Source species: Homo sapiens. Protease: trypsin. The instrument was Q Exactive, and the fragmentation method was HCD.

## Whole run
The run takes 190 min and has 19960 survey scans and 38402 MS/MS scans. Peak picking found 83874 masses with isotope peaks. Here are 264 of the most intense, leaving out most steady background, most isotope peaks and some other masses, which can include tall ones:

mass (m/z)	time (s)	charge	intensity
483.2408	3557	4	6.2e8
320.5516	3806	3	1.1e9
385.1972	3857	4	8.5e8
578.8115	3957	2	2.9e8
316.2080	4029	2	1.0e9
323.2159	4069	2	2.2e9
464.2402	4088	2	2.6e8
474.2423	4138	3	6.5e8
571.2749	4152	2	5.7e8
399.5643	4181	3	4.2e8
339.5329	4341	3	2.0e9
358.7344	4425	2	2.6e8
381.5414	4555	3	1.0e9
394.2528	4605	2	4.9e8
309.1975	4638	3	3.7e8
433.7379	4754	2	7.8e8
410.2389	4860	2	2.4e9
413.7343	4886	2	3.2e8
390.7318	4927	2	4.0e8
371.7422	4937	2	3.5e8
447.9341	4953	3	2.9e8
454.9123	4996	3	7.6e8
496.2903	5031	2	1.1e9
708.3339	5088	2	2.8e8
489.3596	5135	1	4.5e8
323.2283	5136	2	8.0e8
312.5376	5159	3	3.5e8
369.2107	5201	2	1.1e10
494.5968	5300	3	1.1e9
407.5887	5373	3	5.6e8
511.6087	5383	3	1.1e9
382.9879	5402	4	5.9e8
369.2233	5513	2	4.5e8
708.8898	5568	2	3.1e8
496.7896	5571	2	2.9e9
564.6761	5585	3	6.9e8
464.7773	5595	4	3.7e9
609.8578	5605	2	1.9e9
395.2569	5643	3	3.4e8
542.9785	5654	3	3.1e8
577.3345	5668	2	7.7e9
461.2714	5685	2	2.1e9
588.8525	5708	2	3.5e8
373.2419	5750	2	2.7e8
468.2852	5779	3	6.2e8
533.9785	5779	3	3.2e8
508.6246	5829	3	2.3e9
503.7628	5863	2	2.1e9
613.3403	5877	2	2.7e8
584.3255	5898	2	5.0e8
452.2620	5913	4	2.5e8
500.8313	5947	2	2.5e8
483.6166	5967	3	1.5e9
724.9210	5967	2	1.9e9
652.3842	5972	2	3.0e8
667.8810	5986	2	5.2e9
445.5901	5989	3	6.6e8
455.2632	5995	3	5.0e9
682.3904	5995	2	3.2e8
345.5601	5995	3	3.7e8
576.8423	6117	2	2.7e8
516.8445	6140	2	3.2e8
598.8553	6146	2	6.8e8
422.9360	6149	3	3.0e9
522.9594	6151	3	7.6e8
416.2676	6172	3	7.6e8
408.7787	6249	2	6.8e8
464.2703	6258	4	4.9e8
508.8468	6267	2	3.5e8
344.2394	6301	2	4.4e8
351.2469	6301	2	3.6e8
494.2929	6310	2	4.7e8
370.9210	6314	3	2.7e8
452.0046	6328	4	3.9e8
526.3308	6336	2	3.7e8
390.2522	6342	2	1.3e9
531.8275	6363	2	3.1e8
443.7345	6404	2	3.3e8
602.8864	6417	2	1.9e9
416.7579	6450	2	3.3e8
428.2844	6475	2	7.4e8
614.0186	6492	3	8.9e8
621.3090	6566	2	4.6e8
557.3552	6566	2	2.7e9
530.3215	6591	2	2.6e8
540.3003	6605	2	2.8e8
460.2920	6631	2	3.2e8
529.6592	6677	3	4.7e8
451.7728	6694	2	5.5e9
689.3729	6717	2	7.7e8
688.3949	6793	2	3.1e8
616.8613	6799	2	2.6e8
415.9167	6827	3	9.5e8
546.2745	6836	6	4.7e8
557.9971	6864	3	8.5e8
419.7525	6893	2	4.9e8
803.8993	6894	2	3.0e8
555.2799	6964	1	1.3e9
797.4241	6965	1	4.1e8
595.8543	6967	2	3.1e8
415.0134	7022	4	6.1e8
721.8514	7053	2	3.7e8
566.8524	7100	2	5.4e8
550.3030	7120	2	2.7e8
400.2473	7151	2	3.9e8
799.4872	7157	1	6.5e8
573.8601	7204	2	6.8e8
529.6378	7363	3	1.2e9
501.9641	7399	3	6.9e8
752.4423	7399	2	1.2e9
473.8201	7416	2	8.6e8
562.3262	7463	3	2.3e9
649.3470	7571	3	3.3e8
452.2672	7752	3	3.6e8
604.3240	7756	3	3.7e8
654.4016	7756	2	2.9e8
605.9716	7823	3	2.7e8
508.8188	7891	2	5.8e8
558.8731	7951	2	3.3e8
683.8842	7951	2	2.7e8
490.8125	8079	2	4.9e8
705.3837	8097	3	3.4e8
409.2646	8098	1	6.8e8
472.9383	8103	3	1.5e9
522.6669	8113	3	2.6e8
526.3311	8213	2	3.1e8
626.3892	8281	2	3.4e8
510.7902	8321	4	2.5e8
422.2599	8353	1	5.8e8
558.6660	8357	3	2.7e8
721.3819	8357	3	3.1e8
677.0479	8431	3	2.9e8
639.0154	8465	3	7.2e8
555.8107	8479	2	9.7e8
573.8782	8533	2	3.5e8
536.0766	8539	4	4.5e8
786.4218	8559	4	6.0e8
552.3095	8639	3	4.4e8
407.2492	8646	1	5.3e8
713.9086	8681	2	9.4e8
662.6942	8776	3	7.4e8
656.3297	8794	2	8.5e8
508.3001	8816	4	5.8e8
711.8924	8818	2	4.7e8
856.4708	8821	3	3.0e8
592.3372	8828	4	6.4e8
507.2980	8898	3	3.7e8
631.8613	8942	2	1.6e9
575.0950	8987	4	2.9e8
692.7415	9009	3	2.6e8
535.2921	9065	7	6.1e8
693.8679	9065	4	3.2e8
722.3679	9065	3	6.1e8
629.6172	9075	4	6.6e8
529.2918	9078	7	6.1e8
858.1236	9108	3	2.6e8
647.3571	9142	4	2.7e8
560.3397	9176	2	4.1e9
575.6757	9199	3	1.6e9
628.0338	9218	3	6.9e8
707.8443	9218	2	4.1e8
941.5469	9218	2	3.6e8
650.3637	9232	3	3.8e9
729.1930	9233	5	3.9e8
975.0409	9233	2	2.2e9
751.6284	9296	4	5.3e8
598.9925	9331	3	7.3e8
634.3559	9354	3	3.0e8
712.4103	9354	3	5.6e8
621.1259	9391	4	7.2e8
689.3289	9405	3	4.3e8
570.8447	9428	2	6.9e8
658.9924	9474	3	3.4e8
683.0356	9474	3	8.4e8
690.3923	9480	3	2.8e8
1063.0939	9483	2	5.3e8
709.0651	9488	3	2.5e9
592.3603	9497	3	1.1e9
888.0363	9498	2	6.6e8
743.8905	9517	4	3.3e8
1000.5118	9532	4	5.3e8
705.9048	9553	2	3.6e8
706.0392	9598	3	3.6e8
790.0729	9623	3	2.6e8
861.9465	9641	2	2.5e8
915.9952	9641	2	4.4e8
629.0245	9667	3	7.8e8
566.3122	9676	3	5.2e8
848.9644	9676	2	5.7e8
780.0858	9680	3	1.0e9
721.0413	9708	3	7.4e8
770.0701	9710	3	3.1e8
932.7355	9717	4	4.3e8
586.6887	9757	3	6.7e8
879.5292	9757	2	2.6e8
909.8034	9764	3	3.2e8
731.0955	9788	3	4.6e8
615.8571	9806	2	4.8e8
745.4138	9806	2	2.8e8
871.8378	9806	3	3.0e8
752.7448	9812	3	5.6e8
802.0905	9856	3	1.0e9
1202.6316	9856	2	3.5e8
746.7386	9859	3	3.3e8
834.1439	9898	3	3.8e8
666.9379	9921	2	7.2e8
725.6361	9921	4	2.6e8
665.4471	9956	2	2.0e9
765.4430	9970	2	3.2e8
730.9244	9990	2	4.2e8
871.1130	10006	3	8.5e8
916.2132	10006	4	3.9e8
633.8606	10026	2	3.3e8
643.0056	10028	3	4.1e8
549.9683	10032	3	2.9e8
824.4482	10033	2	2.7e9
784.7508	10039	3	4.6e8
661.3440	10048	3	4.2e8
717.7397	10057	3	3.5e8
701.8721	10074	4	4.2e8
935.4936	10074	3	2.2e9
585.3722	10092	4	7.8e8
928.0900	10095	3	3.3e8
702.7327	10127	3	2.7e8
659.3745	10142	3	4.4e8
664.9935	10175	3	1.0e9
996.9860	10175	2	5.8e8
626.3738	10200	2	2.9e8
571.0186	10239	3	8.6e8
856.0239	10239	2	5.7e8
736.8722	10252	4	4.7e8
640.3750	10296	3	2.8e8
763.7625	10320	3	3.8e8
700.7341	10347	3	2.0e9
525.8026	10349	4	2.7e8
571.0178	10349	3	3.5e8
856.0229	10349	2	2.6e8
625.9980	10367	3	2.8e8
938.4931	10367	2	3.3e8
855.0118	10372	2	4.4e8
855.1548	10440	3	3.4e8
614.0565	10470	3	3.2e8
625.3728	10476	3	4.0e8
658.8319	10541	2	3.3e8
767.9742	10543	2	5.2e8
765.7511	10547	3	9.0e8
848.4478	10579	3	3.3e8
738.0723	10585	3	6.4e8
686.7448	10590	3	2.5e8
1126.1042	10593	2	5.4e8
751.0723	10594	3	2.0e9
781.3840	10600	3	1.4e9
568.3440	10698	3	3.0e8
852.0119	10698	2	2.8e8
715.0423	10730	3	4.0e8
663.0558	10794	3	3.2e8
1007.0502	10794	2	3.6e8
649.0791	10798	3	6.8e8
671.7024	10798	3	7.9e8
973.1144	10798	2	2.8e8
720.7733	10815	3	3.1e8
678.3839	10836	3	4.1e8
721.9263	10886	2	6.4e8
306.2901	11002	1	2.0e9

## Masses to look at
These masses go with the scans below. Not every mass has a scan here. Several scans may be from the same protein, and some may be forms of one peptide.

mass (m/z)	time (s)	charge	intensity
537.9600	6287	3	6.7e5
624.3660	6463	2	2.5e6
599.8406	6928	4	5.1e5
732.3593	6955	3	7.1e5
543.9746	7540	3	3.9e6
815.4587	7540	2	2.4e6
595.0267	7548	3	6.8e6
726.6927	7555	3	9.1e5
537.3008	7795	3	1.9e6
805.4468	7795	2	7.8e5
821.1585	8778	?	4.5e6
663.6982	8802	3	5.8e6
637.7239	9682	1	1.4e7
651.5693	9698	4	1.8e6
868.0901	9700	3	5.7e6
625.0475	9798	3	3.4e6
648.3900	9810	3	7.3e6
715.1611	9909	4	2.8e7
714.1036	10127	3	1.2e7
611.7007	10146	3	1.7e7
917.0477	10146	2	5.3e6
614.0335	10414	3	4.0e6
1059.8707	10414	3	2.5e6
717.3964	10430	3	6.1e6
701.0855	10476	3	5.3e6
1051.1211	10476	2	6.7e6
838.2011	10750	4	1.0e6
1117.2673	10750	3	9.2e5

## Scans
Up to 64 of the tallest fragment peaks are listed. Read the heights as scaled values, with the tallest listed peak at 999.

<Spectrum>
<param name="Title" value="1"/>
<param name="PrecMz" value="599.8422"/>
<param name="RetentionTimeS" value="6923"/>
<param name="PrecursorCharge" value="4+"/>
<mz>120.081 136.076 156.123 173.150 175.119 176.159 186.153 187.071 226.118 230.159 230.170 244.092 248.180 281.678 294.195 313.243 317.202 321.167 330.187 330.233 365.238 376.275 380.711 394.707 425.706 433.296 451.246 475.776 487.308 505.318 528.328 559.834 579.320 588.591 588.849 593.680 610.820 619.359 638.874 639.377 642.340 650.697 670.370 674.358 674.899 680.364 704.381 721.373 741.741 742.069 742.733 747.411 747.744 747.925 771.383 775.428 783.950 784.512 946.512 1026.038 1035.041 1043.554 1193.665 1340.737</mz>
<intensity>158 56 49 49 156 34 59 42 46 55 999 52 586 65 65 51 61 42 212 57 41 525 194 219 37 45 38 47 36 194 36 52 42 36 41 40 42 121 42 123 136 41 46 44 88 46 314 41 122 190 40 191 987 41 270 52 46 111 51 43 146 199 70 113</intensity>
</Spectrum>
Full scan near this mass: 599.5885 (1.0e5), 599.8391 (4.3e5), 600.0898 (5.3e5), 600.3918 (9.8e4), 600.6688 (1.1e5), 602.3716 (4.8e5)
First choice: [+229.1629]-ASRDEIFATAK[+229.1629]ENEK[+229.1629] (99%)
Source protein: Myosin-11 (MYH11, P35749)
Labelled peaks: 230.170 is tag ion, 376.275 is y1, 771.383 is b5-NH3, 394.707 is b5^2+, 330.187 is b4^2+, 505.318 is y2, 120.081 is Imm-F, 642.340 is b4-NH3, 639.377 is y7^2+, 619.359 is y3, 674.899 is y8^2+, 946.512 is b13^2+, 670.370 is y13^3+, 674.358 is b14^3+, 610.820 is b9^2+, 588.849 is y6^2+, 451.246 is b6^2+, 487.308 is y2-H2O

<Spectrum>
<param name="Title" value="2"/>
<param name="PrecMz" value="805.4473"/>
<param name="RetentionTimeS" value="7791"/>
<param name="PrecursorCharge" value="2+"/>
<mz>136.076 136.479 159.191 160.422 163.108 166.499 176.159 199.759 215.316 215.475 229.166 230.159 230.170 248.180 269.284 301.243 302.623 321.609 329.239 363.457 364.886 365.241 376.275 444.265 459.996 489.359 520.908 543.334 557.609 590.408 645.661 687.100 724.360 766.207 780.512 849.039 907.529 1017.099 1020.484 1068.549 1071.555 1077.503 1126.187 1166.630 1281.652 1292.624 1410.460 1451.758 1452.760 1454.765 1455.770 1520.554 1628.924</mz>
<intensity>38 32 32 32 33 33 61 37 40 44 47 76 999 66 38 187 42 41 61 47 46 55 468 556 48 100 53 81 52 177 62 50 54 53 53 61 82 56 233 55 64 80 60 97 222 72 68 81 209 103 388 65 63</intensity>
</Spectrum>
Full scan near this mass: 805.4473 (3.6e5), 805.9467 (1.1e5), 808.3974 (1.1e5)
First choice: [+229.1629]-VDVC[+57.0215]STETLK[+229.1629] (99%)
Source protein: Regulation of nuclear pre-mRNA domain-containing protein 2 (RPRD2, Q5VT52)
Labelled peaks: 230.170 is tag ion, 444.265 is b2, 376.275 is y1, 1020.484 is b7, 1281.652 is y9, 301.243 is a1, 590.408 is y3, 489.359 is y2, 1166.630 is y8, 907.529 is y6, 543.334 is b3, 329.239 is b1

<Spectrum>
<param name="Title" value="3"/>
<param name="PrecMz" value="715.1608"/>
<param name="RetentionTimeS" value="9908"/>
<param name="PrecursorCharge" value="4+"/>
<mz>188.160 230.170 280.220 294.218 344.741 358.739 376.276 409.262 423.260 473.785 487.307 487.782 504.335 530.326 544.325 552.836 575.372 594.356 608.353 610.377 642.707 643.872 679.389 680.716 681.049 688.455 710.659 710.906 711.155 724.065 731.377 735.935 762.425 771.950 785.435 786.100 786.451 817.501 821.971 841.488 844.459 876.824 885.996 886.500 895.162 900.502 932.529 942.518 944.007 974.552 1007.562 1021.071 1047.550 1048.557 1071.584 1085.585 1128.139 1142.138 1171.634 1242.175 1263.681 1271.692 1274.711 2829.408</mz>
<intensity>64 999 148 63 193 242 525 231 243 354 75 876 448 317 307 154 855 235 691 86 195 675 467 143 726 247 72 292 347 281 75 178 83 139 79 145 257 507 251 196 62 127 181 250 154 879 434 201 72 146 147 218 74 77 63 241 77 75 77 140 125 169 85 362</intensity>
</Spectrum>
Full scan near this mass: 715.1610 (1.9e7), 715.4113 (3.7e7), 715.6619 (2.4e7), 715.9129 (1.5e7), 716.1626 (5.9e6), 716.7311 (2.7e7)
First choice: [+229.1629]-K[+229.1629]EEELQAALARLDDEIAQK[+229.1629] (99%)
Source protein: Myosin-11 (MYH11, P35749)
Labelled peaks: 230.170 is tag ion, 487.782 is b4^2+, 575.372 is y3, 681.049 is b14^3+, 608.353 is b6^2+, 643.872 is b7^2+, 376.276 is y1, 817.501 is y5, 679.389 is b8^2+, 504.335 is y2, 932.529 is y6, 711.155 is p-NH3^4+ iso1, 544.325 is b5^2+, 710.906 is p-NH3^4+, 724.065 is b15^3+, 786.451 is y12^2+, 821.971 is y13^2+, 886.500 is y14^2+ iso1, 688.455 is y4, 423.260 is b3^2+, 358.739 is b2^2+, 1085.585 is b15^2+, 1021.071 is b14^2+, 642.707 is b13^3+, 885.996 is y14^2+, 735.935 is b9^2+, 974.552 is b4, 785.435 is b17^3+, 1048.557 is y7 iso1, 487.307 is y2-NH3, 1142.138 is b16^2+, 1047.550 is y7, 710.659 is p-H2O^4+, 294.218 is b1^2+, 1071.584 is y17^2+

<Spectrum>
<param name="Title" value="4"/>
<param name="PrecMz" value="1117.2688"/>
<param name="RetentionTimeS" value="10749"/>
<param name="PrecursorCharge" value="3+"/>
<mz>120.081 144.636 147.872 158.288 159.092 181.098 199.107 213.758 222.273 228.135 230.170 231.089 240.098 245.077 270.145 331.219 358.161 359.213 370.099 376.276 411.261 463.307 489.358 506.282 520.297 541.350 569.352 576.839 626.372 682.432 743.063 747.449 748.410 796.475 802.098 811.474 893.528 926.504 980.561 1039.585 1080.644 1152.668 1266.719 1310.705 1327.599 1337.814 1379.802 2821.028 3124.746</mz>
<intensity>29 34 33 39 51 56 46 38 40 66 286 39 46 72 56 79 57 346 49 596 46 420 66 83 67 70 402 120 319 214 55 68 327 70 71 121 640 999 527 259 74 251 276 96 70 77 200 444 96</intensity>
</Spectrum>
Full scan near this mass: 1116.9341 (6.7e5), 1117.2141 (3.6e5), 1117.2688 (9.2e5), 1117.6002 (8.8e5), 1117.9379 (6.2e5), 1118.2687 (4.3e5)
First choice: [+229.1629]-EPIIEDILNLESSPTASGSSVSPGLYSK[+229.1629] via the M+1 peak (99%)
Source protein: Fermitin family homolog 1 (FERMT1, Q9BQL6)
Labelled peaks: 926.504 is b6, 893.528 is y6, 376.276 is y1, 980.561 is y7, 463.307 is y2, 569.352 is b3, 359.213 is b1, 626.372 is y3, 230.170 is tag ion, 1266.719 is b9, 1039.585 is b7, 1152.668 is b8, 682.432 is b4, 1379.802 is b10, 811.474 is b5, 1310.705 is y11, 331.219 is a1, 245.077 is internal-ED, 541.350 is a3, 796.475 is y5, 228.135 is internal-LN, 358.161 is internal-IED, 270.145 is internal-PTA, 181.098 is internal-PT-H2O, 199.107 is internal-PT

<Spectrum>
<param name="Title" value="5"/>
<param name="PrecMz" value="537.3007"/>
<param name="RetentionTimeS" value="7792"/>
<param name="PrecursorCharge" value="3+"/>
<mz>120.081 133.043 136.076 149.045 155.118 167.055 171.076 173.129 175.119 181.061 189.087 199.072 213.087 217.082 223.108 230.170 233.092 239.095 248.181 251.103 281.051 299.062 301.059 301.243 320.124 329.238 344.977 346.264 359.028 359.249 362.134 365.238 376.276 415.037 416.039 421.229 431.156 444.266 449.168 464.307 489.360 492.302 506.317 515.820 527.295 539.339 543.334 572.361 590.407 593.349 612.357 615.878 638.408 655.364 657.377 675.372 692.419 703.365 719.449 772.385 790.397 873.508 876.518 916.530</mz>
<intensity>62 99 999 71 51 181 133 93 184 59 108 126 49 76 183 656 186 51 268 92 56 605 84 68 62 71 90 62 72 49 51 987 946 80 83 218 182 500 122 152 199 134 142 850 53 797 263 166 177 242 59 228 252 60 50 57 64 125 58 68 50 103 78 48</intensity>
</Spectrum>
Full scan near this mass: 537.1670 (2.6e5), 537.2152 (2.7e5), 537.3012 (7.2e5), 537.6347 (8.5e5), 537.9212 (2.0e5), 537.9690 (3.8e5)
Same neutral mass as scan 2, at another charge and at about the same time. Shared peaks include scan 2's b1, b2, b3, y1, y2 and y3.
First choice: [+229.1629]-VDVC[+57.0215]STETLK[+229.1629] (99%)
Source protein: Regulation of nuclear pre-mRNA domain-containing protein 2 (RPRD2, Q5VT52)
Labelled peaks: 376.276 is y1, 230.170 is tag ion, 444.266 is b2, 543.334 is b3, 489.360 is y2, 590.407 is y3, 703.365 is b4, 133.043 is Imm-C(cam), 329.238 is b1, 772.385 is b5-H2O, 301.243 is a1, 719.449 is y4, 675.372 is a4, 790.397 is b5, 359.249 is y1-NH3

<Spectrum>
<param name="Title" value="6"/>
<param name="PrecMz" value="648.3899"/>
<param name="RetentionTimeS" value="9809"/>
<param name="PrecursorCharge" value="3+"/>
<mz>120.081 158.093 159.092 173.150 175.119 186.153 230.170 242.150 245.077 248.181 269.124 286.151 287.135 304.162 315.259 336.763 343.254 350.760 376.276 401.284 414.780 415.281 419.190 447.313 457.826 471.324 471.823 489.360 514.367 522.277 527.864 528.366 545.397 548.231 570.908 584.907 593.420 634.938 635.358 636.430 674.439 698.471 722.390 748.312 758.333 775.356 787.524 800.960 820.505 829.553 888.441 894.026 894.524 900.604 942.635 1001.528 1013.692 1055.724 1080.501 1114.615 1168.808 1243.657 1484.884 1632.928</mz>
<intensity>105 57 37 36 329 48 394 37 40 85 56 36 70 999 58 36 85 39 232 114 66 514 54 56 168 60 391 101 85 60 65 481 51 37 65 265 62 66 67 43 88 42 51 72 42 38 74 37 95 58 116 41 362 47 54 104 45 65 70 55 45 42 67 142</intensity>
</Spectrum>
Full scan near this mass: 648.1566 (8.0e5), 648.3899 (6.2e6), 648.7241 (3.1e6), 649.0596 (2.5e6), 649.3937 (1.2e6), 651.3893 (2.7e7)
First choice: [+229.1629]-LK[+229.1629]EILLQVEDER (99%)
Source protein: Myosin-11 (MYH11, P35749)
Labelled peaks: 304.162 is y2, 415.281 is b3^2+, 528.366 is b5^2+, 230.170 is tag ion, 471.823 is b4^2+, 175.119 is y1, 584.907 is b6^2+, 888.441 is y7, 1001.528 is y8, 820.505 is b10^2+, 343.254 is b1, 287.135 is y2-NH3, 1055.724 is b5, 829.553 is b3, 315.259 is a1, 158.093 is y1-NH3, 1114.615 is y9, 942.635 is b4, 419.190 is y3, 1168.808 is b6, 1243.657 is y10, 758.333 is y6-NH3, 698.471 is b8^2+, 245.077 is internal-ED, 350.760 is b2^2+, 775.356 is y6, 800.960 is y11^2+, 548.231 is y4, 242.150 is internal-LQ, 286.151 is y2-H2O

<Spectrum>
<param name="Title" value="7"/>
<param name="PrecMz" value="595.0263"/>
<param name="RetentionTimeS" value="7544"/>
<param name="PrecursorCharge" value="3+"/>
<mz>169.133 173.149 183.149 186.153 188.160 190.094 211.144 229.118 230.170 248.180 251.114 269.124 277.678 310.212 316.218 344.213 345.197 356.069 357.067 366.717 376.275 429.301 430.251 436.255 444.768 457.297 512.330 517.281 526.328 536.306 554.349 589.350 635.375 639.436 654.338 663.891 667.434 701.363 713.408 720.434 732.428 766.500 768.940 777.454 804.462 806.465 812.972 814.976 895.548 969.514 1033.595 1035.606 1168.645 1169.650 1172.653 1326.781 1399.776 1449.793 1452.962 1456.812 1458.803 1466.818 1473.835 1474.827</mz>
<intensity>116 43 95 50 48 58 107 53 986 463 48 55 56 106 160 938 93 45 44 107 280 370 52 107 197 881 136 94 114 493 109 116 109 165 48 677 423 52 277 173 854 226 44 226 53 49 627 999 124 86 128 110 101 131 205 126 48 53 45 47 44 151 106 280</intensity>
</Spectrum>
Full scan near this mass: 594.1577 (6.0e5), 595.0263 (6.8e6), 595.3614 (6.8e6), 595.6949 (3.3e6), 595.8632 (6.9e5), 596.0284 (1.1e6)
First choice: [+229.1629]-NLPIVERPVC[+57.0215]K[+229.1629] (65%); [+229.1629]-NLPLVERPVC[+57.0215]K[+229.1629] (35%)
Leucine and isoleucine cannot be told apart here.
Source protein: Prothrombin (F2, P00734)
Labelled peaks (first sequence): 230.170 is tag ion, 344.213 is b1, 457.297 is b2, 732.428 is y4, 663.891 is y9^2+, 536.306 is y2, 667.434 is b4, 429.301 is a2, 376.275 is y1, 766.500 is b5, 444.768 is y5^2+, 720.434 is y10^2+, 639.436 is a4, 316.218 is a1, 1326.781 is y9, 895.548 is b6, 589.350 is p-NH3^3+, 526.328 is b7^2+, 635.375 is y3, 554.349 is b3, 366.717 is y4^2+, 211.144 is internal-LP, 436.255 is y5-NH3^2+, 310.212 is internal-PIV, 183.149 is internal-LP-CO, 229.118 is internal-VE

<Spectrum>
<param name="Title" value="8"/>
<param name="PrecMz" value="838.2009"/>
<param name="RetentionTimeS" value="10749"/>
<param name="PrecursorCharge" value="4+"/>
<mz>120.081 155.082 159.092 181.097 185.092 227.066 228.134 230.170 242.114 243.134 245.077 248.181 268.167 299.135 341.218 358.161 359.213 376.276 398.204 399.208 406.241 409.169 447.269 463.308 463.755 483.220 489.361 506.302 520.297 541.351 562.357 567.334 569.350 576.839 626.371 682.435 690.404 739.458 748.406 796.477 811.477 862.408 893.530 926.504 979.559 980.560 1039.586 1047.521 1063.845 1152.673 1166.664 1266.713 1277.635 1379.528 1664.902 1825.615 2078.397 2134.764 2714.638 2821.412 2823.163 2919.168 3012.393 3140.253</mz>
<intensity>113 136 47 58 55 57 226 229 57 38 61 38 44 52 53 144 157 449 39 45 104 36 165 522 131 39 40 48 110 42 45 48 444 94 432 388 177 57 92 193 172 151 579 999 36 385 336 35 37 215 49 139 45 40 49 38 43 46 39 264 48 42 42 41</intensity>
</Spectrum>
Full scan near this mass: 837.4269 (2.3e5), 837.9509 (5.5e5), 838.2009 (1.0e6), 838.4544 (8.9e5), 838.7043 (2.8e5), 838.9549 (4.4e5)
First choice: [+229.1629]-EPIIEDILNLESSPTASGSSVSPGLYSK[+229.1629] via the M+1 peak (99%)
Source protein: Fermitin family homolog 1 (FERMT1, Q9BQL6)
Labelled peaks: 926.504 is b6, 893.530 is y6, 463.308 is y2, 376.276 is y1, 569.350 is b3, 626.371 is y3, 682.435 is b4, 980.560 is y7, 1039.586 is b7, 230.170 is tag ion, 228.134 is internal-LN, 1152.673 is b8, 796.477 is y5, 811.477 is b5, 447.269 is y6^2+, 359.213 is b1, 358.161 is internal-IED, 1266.713 is b9, 155.082 is internal-PG, 748.406 is y27^4+, 245.077 is internal-ED, 227.066 is internal-ED-H2O, 739.458 is y4, 242.114 is internal-SPG, 185.092 is internal-SP, 341.218 is internal-ILN, 1166.664 is y9, 1664.902 is b13-H2O, 268.167 is internal-PGL, 541.351 is a3, 243.134 is internal-IE

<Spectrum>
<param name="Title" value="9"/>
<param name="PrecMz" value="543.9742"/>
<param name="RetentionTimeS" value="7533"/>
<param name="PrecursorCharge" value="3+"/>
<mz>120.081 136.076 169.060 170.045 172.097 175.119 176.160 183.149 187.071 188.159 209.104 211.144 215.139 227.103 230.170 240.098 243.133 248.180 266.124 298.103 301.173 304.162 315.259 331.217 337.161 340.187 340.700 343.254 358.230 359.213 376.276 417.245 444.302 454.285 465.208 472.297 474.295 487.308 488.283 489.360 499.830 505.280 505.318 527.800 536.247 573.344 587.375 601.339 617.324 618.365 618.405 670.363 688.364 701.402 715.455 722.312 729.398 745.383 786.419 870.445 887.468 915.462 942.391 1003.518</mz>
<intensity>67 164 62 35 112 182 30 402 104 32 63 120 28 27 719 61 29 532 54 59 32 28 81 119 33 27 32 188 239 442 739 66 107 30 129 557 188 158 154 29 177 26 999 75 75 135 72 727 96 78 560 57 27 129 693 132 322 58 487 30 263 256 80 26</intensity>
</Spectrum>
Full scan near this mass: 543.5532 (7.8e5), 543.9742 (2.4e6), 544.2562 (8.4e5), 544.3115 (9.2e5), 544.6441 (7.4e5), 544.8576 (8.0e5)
First choice: [+229.1629]-ELEQGEPLEK[+229.1629] (99%)
Source protein: Fermitin family homolog 1 (FERMT1, Q9BQL6)
Labelled peaks: 505.318 is y2, 376.276 is y1, 601.339 is b3, 230.170 is tag ion, 715.455 is y4, 618.405 is y3, 472.297 is b2, 786.419 is b5, 359.213 is b1, 183.149 is internal-PL-CO, 729.398 is b4, 887.468 is a6, 915.462 is b6, 358.230 is y4^2+, 487.308 is y2-H2O, 573.344 is a3, 701.402 is a4, 211.144 is internal-PL, 331.217 is a1, 444.302 is a2, 187.071 is internal-GE, 169.060 is internal-GE-H2O, 454.285 is b2-H2O, 243.133 is internal-LE, 215.139 is internal-LE-CO, 340.187 is internal-EPL, 227.103 is internal-EP

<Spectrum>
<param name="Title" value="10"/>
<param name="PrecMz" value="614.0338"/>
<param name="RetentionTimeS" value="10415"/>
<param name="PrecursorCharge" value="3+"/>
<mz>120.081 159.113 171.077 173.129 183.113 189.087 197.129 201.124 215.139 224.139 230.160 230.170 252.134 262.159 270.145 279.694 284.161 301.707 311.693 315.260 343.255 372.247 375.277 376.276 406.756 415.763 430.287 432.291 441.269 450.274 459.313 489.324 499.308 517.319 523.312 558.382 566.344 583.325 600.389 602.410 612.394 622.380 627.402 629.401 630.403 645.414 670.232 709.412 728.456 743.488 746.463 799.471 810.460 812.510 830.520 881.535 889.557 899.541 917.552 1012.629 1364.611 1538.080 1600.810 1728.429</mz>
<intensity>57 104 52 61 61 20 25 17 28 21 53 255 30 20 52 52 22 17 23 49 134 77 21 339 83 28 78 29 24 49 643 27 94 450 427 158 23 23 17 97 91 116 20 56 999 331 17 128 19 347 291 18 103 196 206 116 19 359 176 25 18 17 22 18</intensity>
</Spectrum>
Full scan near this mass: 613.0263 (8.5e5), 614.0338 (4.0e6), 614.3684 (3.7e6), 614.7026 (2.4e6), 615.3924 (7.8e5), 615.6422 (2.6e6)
First choice: [+229.1629]-ISSILSSLTSVM[+15.9949]K[+229.1629] (99%)
Source protein: Regulation of nuclear pre-mRNA domain-containing protein 2 (RPRD2, Q5VT52)
Labelled peaks: 630.403 is b4, 459.313 is y2-CH4SO, 517.319 is b3, 523.312 is y2, 899.541 is b7-H2O, 743.488 is b5, 376.276 is y1, 645.414 is y4-CH4SO, 746.463 is y5-CH4SO, 230.170 is tag ion, 830.520 is b6, 812.510 is b6-H2O, 917.552 is b7, 558.382 is y3-CH4SO, 343.255 is b1, 709.412 is y4, 622.380 is y3, 810.460 is y5, 602.410 is a4, 499.308 is b3-H2O, 612.394 is b4-H2O, 430.287 is b2, 183.113 is internal-SI-H2O, 173.129 is internal-SI-CO, 230.160 is y2-CH4SO^2+, 171.077 is internal-TS-H2O, 279.694 is y3-CH4SO^2+, 315.260 is a1, 215.139 is internal-LT, 489.324 is a3, 1012.629 is b8-H2O, 197.129 is internal-LT-H2O, 311.693 is y3^2+, 189.087 is internal-TS, 262.159 is y2^2+, 889.557 is a7, 201.124 is internal-SI

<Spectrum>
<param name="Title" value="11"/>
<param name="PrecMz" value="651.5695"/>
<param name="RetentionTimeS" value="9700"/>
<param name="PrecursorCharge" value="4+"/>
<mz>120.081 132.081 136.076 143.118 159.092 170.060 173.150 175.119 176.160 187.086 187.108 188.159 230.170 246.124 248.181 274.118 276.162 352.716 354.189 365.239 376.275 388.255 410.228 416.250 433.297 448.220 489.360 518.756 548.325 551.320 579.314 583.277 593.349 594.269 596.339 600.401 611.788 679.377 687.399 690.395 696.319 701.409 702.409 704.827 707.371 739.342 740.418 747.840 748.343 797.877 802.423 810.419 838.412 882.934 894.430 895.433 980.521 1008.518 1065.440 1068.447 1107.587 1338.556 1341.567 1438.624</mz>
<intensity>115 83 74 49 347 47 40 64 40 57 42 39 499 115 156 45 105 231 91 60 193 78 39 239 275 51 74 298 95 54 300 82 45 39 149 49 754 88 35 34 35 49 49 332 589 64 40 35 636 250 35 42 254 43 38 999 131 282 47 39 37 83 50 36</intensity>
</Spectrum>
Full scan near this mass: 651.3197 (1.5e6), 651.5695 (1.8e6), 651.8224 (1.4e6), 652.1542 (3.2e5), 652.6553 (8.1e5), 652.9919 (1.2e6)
First choice: [+229.1629]-WYQMGIVSWGEGC[+57.0215]DRDGK[+229.1629] via the M+1 peak (99%)
Source protein: Prothrombin (F2, P00734)
Labelled peaks: 895.433 is b5, 611.788 is y9^2+, 748.343 is y11^2+, 707.371 is b3, 230.170 is tag ion, 159.092 is Imm-W, 704.827 is y10^2+, 579.314 is b2, 518.756 is y7^2+, 1008.518 is b6, 433.297 is y2, 838.412 is b4, 797.877 is y12^2+, 416.250 is b1, 352.716 is y4^2+, 376.275 is y1, 980.521 is a6, 246.124 is internal-SW-CO, 548.325 is y3, 679.377 is a3, 583.277 is y8^2+, 388.255 is a1, 136.076 is Imm-Y, 739.342 is y11-H2O^2+, 551.320 is a2, 274.118 is internal-SW, 882.934 is y14^2+, 187.108 is internal-VS, 810.419 is a4, 410.228 is y5^2+, 1107.587 is b7, 696.319 is y10-NH3^2+, 802.423 is y5-NH3, 687.399 is y4-NH3

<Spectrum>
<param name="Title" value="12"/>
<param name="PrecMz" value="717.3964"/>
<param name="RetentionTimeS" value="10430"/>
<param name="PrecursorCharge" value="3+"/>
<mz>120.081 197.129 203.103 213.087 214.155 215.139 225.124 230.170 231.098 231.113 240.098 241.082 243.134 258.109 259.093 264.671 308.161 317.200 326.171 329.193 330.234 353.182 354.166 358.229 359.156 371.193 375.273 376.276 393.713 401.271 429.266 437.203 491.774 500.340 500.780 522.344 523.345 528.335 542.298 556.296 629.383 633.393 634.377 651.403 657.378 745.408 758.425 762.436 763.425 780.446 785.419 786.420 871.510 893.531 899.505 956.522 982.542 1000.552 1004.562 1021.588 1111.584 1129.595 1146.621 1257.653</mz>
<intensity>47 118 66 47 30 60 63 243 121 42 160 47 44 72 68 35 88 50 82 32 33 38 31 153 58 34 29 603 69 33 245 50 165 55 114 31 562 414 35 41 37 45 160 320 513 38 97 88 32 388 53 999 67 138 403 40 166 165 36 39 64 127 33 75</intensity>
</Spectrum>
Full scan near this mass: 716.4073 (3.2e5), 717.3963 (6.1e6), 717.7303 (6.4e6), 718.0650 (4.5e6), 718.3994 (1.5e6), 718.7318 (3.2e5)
First choice: [+229.1629]-QAVEELTEQLEQFK[+229.1629] (99%)
Source protein: Myosin-11 (MYH11, P35749)
Labelled peaks: 786.420 is b5, 376.276 is y1, 523.345 is y2, 657.378 is b4, 528.335 is b3, 899.505 is b6, 780.446 is y4, 651.403 is y3, 429.266 is b2, 230.170 is tag ion, 982.542 is b7-H2O, 1000.552 is b7, 240.098 is internal-EQ-H2O, 634.377 is y3-NH3, 358.229 is b1, 893.531 is y5, 1129.595 is b8, 231.098 is internal-TE, 197.129 is internal-LT-H2O, 758.425 is a5, 762.436 is y4-H2O, 1257.653 is b9, 258.109 is internal-EQ, 259.093 is internal-EE, 871.510 is a6, 203.103 is internal-TE-CO, 1111.584 is b8-H2O, 225.124 is internal-EL-H2O, 215.139 is internal-LT, 359.156 is internal-TEQ, 500.340 is a3, 241.082 is internal-EE-H2O, 213.087 is internal-TE-H2O, 120.081 is Imm-F, 633.393 is y3-H2O, 243.134 is internal-EL, 1021.588 is y6, 353.182 is internal-EQL-H2O, 629.383 is a4, 1004.562 is y6-NH3, 371.193 is internal-EQL, 330.234 is a1, 401.271 is a2, 763.425 is y4-NH3

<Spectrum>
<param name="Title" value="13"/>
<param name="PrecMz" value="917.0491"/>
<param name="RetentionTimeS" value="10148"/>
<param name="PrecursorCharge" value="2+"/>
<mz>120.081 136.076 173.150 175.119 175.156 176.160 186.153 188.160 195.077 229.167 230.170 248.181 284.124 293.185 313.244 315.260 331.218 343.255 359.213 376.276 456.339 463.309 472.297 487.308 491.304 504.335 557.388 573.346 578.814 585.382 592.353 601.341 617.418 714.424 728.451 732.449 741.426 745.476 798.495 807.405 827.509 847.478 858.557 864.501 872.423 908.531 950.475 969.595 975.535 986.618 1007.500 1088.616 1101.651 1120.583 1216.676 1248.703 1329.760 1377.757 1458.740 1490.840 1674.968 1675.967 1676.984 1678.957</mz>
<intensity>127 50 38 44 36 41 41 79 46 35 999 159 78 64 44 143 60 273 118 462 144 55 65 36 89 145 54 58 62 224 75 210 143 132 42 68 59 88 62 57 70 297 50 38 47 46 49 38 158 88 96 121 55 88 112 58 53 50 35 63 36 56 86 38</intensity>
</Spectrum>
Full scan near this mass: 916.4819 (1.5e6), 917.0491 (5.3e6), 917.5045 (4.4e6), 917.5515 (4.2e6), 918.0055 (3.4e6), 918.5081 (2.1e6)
First choice: [+229.1629]-LLEFDQLQLQK[+229.1629] (99%)
Source protein: Synaptojanin-2 (SYNJ2, O15056)
Labelled peaks: 230.170 is tag ion, 376.276 is y1, 847.478 is b5, 343.255 is b1, 585.382 is b3, 975.535 is b6, 504.335 is y2, 456.339 is b2, 315.260 is a1, 617.418 is y3, 120.081 is Imm-F, 1088.616 is b7, 1216.676 is b8, 986.618 is y6, 745.476 is y4, 732.449 is b4, 1490.840 is y10, 1248.703 is y8, 1101.651 is y7, 557.388 is a3, 1329.760 is b9, 858.557 is y5, 1377.757 is y9, 908.531 is p-NH3^2+, 728.451 is y4-NH3, 969.595 is y6-NH3, 487.308 is y2-NH3

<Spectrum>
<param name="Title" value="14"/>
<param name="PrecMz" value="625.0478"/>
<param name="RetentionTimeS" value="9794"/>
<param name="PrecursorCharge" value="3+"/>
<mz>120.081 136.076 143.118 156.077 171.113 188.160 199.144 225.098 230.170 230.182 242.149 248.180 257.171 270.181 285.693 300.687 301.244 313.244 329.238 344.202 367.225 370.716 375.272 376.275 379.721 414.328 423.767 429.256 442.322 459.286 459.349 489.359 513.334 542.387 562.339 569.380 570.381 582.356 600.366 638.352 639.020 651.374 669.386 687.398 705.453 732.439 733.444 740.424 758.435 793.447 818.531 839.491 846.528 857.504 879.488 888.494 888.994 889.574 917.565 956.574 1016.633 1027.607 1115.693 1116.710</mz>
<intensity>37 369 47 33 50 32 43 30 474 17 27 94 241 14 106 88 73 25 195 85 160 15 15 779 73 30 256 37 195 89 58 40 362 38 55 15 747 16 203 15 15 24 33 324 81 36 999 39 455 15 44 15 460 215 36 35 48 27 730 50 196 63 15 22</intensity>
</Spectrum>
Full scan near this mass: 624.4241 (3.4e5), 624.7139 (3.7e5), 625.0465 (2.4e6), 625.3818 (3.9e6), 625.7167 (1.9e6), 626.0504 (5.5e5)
First choice: [+229.1629]-VIQYLAVVASSHK[+229.1629] (99%)
Source protein: Myosin-11 (MYH11, P35749)
Labelled peaks: 733.444 is b4, 376.275 is y1, 570.381 is b3, 917.565 is b6, 230.170 is tag ion, 846.528 is b5, 758.435 is y5, 136.076 is Imm-Y, 513.334 is y2, 687.398 is y4, 257.171 is y2^2+, 857.504 is y6, 600.366 is y3, 1016.633 is b7, 329.238 is b1, 442.322 is b2, 300.687 is y3^2+, 344.202 is y4^2+, 705.453 is a4, 301.244 is a1, 379.721 is y5^2+, 1027.607 is y8, 562.339 is y9-NH3^2+, 956.574 is y7, 171.113 is internal-AV, 143.118 is internal-AV-CO, 818.531 is a5, 199.144 is internal-VV, 740.424 is y5-H2O, 542.387 is a3, 429.256 is y6^2+, 669.386 is y4-H2O, 225.098 is internal-SH, 414.328 is a2, 889.574 is a6, 242.149 is internal-IQ, 582.356 is y3-H2O, 839.491 is y6-H2O, 1115.693 is b8, 370.716 is y5-H2O^2+, 270.181 is internal-AVV

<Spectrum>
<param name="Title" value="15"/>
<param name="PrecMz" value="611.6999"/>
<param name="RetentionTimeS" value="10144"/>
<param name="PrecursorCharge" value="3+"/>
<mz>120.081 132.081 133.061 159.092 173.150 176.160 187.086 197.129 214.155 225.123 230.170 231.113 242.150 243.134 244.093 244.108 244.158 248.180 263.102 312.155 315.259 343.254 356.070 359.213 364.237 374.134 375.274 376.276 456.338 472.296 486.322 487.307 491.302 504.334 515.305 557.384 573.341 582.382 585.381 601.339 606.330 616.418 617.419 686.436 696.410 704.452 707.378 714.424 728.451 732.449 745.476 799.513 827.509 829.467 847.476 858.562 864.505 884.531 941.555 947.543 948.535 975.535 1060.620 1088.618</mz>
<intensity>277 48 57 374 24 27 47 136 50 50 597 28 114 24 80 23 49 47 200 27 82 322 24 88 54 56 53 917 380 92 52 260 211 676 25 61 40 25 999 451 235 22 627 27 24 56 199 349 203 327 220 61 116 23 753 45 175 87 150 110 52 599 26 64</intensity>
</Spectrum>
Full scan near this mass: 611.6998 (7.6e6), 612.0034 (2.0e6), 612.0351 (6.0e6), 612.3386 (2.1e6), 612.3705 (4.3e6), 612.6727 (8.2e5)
Same neutral mass as scan 13, in a different charge state and at about the same time. Recurring here: scan 13's b5, b6, b7, y1, y2, y3, y4 and y5.
First choice: [+229.1629]-LLEFDQLQLQK[+229.1629] (99%)
Source protein: Synaptojanin-2 (SYNJ2, O15056)
Labelled peaks: 585.381 is b3, 376.276 is y1, 847.476 is b5, 504.334 is y2, 617.419 is y3, 975.535 is b6, 230.170 is tag ion, 456.338 is b2, 732.449 is b4, 343.254 is b1, 120.081 is Imm-F, 487.307 is y2-NH3, 745.476 is y4, 728.451 is y4-NH3, 263.102 is internal-FD, 242.150 is internal-QL, 947.543 is a6, 315.259 is a1, 244.093 is internal-DQ, 1088.618 is b7, 557.384 is a3, 704.452 is a4, 486.322 is y2-H2O, 214.155 is internal-QL-CO, 225.123 is internal-LE-H2O, 244.158 is y2-NH3^2+, 858.562 is y5, 1060.620 is a7, 243.134 is internal-LE, 829.467 is b5-H2O

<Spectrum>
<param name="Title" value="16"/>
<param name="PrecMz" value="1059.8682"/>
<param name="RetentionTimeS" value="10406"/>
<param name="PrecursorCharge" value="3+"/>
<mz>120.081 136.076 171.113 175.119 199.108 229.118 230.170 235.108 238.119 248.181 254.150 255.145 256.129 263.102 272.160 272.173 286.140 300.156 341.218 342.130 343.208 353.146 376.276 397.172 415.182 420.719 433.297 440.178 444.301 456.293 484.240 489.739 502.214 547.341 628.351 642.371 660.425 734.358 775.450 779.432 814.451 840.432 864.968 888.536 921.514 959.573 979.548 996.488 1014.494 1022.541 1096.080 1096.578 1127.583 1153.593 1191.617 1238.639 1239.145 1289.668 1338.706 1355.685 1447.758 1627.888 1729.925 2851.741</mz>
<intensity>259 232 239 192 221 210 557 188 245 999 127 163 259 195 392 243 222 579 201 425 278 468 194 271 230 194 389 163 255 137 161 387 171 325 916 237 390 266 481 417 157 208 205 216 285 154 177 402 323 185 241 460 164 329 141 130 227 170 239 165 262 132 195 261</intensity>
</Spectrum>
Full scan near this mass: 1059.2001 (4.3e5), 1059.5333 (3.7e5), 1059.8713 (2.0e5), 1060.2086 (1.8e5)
First choice: [+229.1629]-LM[+15.9949]SDPDSSIIDFYPEDFAIDLNGK[+229.1629] via the M+1 peak (80%); [+229.1629]-LMSDP[+15.9949]DSSIIDFYPEDFAIDLNGK[+229.1629] via the M+1 peak (5%)
Localization is not certain.
Source protein: 5'-3' exoribonuclease 2 (XRN2, Q9H0D6)
Labelled peaks (first sequence): 628.351 is b4-CH4SO, 230.170 is tag ion, 775.450 is y5, 660.425 is y4, 433.297 is y2, 547.341 is y3, 1014.494 is b8-CH4SO, 1447.758 is y11, 120.081 is Imm-F, 136.076 is Imm-Y, 888.536 is y6, 840.432 is b6-CH4SO, 376.276 is y1, 1355.685 is b11-CH4SO, 1127.583 is b9-CH4SO, 959.573 is y7

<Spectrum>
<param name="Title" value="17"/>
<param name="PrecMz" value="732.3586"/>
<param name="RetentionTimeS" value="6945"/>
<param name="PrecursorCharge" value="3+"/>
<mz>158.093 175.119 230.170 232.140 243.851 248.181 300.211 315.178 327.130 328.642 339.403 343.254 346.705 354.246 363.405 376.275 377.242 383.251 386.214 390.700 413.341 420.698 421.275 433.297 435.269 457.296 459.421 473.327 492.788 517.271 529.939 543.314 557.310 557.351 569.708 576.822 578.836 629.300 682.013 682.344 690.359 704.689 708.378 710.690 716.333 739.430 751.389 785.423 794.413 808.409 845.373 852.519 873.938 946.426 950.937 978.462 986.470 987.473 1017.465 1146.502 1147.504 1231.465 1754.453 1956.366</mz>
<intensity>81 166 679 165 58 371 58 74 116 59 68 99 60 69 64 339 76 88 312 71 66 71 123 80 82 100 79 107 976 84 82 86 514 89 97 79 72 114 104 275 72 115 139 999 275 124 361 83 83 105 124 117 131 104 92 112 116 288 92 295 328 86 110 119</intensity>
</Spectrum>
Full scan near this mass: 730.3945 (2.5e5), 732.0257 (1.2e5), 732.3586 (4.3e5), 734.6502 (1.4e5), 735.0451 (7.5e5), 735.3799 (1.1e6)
First choice: [+229.1629]-LQRELDEATESNEAM[+15.9949]GR via the M+1 peak (99%)
Source protein: Myosin-11 (MYH11, P35749)
Labelled peaks: 710.690 is p-CH4SO^3+, 492.788 is b6^2+, 230.170 is tag ion, 557.310 is b7^2+, 751.389 is b11^2+, 1147.504 is y11-CH4SO iso1, 386.214 is y4-CH4SO, 1146.502 is y11-CH4SO, 716.333 is y7-CH4SO, 175.119 is y1, 232.140 is y2, 739.430 is b4-NH3, 845.373 is y8-CH4SO, 852.519 is b5-NH3, 629.300 is y6-CH4SO, 808.409 is b12^2+, 946.426 is y9-CH4SO, 343.254 is b1, 1017.465 is y10-CH4SO, 435.269 is b5^2+, 158.093 is y1-NH3, 315.178 is y3-CH4SO

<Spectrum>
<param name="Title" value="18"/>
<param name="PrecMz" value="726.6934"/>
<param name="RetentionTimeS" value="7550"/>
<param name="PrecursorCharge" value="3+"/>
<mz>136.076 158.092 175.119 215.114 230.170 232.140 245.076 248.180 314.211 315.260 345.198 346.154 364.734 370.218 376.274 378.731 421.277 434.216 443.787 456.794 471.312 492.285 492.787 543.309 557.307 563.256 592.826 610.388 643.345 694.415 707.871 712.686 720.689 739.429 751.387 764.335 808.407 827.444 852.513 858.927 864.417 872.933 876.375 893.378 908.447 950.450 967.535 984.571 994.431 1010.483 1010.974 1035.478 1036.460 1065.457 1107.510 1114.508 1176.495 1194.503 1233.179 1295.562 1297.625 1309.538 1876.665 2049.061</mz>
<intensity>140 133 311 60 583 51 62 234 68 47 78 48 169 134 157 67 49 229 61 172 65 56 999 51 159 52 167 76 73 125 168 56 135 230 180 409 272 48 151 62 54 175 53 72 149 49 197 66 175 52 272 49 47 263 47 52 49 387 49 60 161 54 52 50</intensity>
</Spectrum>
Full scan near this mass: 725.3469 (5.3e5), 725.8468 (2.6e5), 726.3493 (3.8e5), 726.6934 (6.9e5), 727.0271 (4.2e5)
First choice: [+229.1629]-LQRELDEATESNEAMGR (99%)
Source protein: Myosin-11 (MYH11, P35749)
Labelled peaks: 492.787 is b6^2+, 230.170 is tag ion, 764.335 is y7, 1194.503 is y11, 175.119 is y1, 808.407 is b12^2+, 1065.457 is y10, 739.429 is b4-NH3, 434.216 is y4, 967.535 is b6-NH3, 751.387 is b11^2+, 872.933 is b13^2+, 994.431 is y9, 707.871 is b10^2+, 592.826 is b8^2+, 557.307 is b7^2+, 852.513 is b5-NH3, 908.447 is b14^2+, 720.689 is p-H2O^3+, 370.218 is b4-NH3^2+, 158.092 is y1-NH3, 610.388 is b3-NH3, 643.345 is b9^2+, 893.378 is y8, 314.211 is b3^2+, 378.731 is b4^2+, 984.571 is b6, 471.312 is b2, 245.076 is internal-DE, 215.114 is y2-NH3, 864.417 is b13-NH3^2+, 1309.538 is y12, 563.256 is y5, 232.140 is y2, 1176.495 is y11-H2O, 346.154 is y3-NH3, 315.260 is a1

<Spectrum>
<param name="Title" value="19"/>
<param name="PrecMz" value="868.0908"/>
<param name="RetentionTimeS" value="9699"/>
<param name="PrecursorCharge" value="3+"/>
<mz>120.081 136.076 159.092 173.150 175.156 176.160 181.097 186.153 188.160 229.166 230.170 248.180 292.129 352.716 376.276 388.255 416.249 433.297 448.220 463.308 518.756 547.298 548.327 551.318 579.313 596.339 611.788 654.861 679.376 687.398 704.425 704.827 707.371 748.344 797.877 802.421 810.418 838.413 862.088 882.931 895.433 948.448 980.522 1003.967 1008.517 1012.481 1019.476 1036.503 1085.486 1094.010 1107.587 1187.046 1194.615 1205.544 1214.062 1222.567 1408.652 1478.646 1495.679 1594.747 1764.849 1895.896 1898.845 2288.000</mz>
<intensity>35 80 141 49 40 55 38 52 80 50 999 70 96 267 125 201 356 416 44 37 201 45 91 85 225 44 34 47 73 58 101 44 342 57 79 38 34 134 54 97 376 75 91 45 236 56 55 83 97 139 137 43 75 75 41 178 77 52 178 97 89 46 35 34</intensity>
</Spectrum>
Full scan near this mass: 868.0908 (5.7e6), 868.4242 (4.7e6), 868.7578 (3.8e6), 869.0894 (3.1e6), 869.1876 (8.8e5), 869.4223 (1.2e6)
First choice: [+229.1629]-WYQMGIVSWGEGC[+57.0215]DRDGK[+229.1629] (99%)
Source protein: Prothrombin (F2, P00734)
Labelled peaks: 230.170 is tag ion, 433.297 is y2, 895.433 is b5, 416.249 is b1, 707.371 is b3, 352.716 is y4^2+, 1008.517 is b6, 579.313 is b2, 518.756 is y7^2+, 388.255 is a1, 1222.567 is y9, 1495.679 is y11, 159.092 is Imm-W, 1094.010 is y17^2+, 1107.587 is b7, 838.413 is b4, 376.276 is y1, 704.425 is y4, 882.931 is y14^2+, 1085.486 is b16^2+, 1594.747 is y12, 292.129 is internal-YQ, 980.522 is a6, 548.327 is y3, 1764.849 is y14, 551.318 is a2, 1036.503 is y7, 136.076 is Imm-Y, 797.877 is y12^2+, 1408.652 is y10, 1205.544 is y9-NH3, 948.448 is y15^2+, 1194.615 is b8, 679.376 is a3, 687.398 is y4-NH3, 748.344 is y11^2+, 1012.481 is y16^2+, 1019.476 is y7-NH3, 862.088 is p-H2O^3+, 1478.646 is y11-NH3, 1895.896 is y15, 1003.967 is y16-NH3^2+, 704.827 is y10^2+, 802.421 is y5-NH3, 1898.845 is b14, 611.788 is y9^2+, 810.418 is a4

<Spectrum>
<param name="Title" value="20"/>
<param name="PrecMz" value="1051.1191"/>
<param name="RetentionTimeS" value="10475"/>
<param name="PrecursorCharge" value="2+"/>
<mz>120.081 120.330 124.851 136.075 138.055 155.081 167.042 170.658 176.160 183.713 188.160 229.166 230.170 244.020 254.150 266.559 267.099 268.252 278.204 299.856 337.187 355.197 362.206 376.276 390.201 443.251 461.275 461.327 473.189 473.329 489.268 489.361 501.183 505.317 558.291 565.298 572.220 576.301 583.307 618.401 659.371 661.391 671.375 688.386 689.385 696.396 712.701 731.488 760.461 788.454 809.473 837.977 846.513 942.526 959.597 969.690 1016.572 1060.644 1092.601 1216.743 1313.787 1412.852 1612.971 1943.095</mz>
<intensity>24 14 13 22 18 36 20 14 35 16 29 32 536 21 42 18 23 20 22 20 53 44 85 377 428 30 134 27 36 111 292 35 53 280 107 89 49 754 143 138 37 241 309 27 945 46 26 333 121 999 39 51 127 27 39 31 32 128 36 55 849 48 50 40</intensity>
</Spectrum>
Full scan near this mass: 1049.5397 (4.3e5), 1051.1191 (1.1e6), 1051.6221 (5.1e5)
First choice: [+229.1629]-C[+57.0215]VSLVPGVTLDLIEK[+229.1629] (99%)
Source protein: Regulatory-associated protein of mTOR (RPTOR, Q8N122)
Labelled peaks: 788.454 is b5, 689.385 is b4, 1313.787 is y10, 576.301 is b3, 230.170 is tag ion, 390.201 is b1, 376.276 is y1, 731.488 is y4, 671.375 is b4-H2O, 489.268 is b2, 505.317 is y2, 661.391 is a4, 583.307 is internal-PGVTLD, 618.401 is y3, 461.275 is a2, 1060.644 is y7, 846.513 is y5, 760.461 is a5, 558.291 is b3-H2O, 362.206 is a1, 1216.743 is y9, 1612.971 is y13, 1412.852 is y11, 355.197 is internal-PGVT, 254.150 is internal-VPG, 959.597 is y6, 155.081 is internal-PG, 443.251 is internal-TLDL, 942.526 is b7

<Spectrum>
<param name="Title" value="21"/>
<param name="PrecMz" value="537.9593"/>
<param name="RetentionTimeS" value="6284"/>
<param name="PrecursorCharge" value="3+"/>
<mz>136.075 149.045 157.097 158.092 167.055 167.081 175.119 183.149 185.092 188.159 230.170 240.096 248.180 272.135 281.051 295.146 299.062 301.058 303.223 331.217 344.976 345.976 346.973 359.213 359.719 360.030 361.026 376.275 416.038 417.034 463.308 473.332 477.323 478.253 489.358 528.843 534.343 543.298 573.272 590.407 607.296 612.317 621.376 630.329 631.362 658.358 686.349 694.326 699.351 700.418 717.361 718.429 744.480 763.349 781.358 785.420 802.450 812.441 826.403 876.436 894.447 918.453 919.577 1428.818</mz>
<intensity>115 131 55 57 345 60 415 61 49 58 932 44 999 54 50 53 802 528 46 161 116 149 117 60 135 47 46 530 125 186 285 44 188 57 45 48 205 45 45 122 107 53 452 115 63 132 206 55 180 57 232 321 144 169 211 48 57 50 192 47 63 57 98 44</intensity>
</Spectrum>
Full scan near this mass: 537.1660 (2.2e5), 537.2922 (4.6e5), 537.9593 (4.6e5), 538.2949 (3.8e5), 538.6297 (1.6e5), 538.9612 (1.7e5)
First choice: [+229.1629]-M[+15.9949]TESSLPSASK[+229.1629] (98%)
Source protein: Myosin-11 (MYH11, P35749)
Labelled peaks: 230.170 is tag ion, 376.275 is y1, 621.376 is y4, 718.429 is y5, 463.308 is y2, 717.361 is b5-CH4SO, 781.358 is b5, 534.343 is y3, 763.349 is b5-H2O, 359.719 is y5^2+, 630.329 is b4-CH4SO, 607.296 is b3, 894.447 is b6, 700.418 is y5-H2O, 478.253 is b2, 694.326 is b4, 876.436 is b6-H2O, 543.298 is b3-CH4SO

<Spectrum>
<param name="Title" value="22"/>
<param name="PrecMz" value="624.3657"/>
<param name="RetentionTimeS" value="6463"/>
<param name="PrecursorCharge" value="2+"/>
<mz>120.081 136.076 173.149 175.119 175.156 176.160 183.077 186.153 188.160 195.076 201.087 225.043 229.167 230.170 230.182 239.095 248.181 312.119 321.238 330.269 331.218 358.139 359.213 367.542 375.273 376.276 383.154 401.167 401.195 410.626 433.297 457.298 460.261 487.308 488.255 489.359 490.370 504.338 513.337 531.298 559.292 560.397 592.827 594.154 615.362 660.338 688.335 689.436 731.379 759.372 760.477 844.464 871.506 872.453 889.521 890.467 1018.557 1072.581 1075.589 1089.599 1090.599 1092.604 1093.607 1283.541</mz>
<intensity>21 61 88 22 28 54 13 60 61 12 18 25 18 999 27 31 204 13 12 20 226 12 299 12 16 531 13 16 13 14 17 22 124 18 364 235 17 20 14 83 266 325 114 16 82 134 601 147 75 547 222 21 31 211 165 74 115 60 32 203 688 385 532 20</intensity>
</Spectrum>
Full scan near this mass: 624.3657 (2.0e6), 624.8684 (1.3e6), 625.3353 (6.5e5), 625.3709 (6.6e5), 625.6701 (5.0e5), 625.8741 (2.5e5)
First choice: [+229.1629]-EEAEALK[+229.1629] (90%); [+229.1629]-EEAEAIK[+229.1629] (5%)
Leucine and isoleucine cannot be told apart here.
Source protein: a variant or close relative of Serrate RNA effector molecule homolog (SRRT, Q9BXP5)
Labelled peaks (first sequence): 230.170 is tag ion, 688.335 is b4, 759.372 is b5, 376.276 is y1, 488.255 is b2, 560.397 is y3, 359.213 is b1, 559.292 is b3, 489.359 is y2, 331.218 is a1, 760.477 is y5, 872.453 is b6, 889.521 is y6, 689.436 is y4, 660.338 is a4, 460.261 is a2, 531.298 is a3, 615.362 is p-H2O^2+, 731.379 is a5, 871.506 is y6-H2O, 844.464 is a6, 201.087 is internal-EA, 401.167 is internal-EAEA, 183.077 is internal-EA-H2O

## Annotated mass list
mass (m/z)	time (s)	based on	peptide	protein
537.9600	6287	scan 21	[+229.1629]-M[+15.9949]TESSLPSASK[+229.1629]	MYH11
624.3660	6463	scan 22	[+229.1629]-EEAEALK[+229.1629]	a variant or close relative of SRRT
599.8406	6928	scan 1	[+229.1629]-ASRDEIFATAK[+229.1629]ENEK[+229.1629]	MYH11
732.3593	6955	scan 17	[+229.1629]-LQRELDEATESNEAM[+15.9949]GR via the M+1 peak	MYH11
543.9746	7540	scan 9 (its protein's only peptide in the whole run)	[+229.1629]-ELEQGEPLEK[+229.1629]	FERMT1 (rests on one peptide)
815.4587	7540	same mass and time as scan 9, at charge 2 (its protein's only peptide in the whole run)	[+229.1629]-ELEQGEPLEK[+229.1629]	FERMT1 (rests on one peptide)
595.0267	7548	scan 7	[+229.1629]-NLPIVERPVC[+57.0215]K[+229.1629] (I or L uncertain)	F2
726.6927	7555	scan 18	[+229.1629]-LQRELDEATESNEAMGR	MYH11
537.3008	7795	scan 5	[+229.1629]-VDVC[+57.0215]STETLK[+229.1629]	RPRD2
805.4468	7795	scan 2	[+229.1629]-VDVC[+57.0215]STETLK[+229.1629]	RPRD2
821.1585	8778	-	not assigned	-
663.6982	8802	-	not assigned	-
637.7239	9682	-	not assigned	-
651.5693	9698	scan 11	[+229.1629]-WYQMGIVSWGEGC[+57.0215]DRDGK[+229.1629] via the M+1 peak	F2
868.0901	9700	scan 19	[+229.1629]-WYQMGIVSWGEGC[+57.0215]DRDGK[+229.1629]	F2
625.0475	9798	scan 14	[+229.1629]-VIQYLAVVASSHK[+229.1629]	MYH11
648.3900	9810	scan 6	[+229.1629]-LK[+229.1629]EILLQVEDER	MYH11
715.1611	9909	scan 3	[+229.1629]-K[+229.1629]EEELQAALARLDDEIAQK[+229.1629]	MYH11
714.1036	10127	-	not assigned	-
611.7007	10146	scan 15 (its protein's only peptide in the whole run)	[+229.1629]-LLEFDQLQLQK[+229.1629]	SYNJ2 (rests on one peptide)
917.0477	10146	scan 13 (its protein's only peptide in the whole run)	[+229.1629]-LLEFDQLQLQK[+229.1629]	SYNJ2 (rests on one peptide)
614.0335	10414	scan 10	[+229.1629]-ISSILSSLTSVM[+15.9949]K[+229.1629]	RPRD2
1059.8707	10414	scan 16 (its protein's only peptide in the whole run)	[+229.1629]-LM[+15.9949]SDPDSSIIDFYPEDFAIDLNGK[+229.1629] via the M+1 peak (site uncertain)	XRN2 (rests on one peptide)
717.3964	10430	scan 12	[+229.1629]-QAVEELTEQLEQFK[+229.1629]	MYH11
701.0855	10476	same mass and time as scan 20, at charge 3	[+229.1629]-C[+57.0215]VSLVPGVTLDLIEK[+229.1629]	RPTOR
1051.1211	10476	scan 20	[+229.1629]-C[+57.0215]VSLVPGVTLDLIEK[+229.1629]	RPTOR
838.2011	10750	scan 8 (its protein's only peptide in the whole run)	[+229.1629]-EPIIEDILNLESSPTASGSSVSPGLYSK[+229.1629] via the M+1 peak	FERMT1 (rests on one peptide)
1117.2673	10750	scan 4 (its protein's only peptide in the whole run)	[+229.1629]-EPIIEDILNLESSPTASGSSVSPGLYSK[+229.1629] via the M+1 peak	FERMT1 (rests on one peptide)

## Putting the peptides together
- Scans 1, 3, 6, 12, 14, 17, 18 and 21: 7 peptides of Myosin-11 (MYH11, P35749). These scans cover residues 191-203, 634-644, 1088-1106, 1203-1216, 1666-1680, 1851-1862 and 1903-1919 of its 1972 residues.
- Scans 2, 5 and 10: 2 peptides of Regulation of nuclear pre-mRNA domain-containing protein 2 (RPRD2, Q5VT52). These scans cover residues 219-228 and 456-468 of its 1461 residues.
- Scans 4, 8 and 9: 2 peptides of Fermitin family homolog 1 (FERMT1, Q9BQL6). These scans cover residues 158-185 and 408-417 of its 677 residues.
- Scans 7, 11 and 19: 2 peptides of Prothrombin (F2, P00734). These scans cover residues 527-537 and 582-599 of its 622 residues.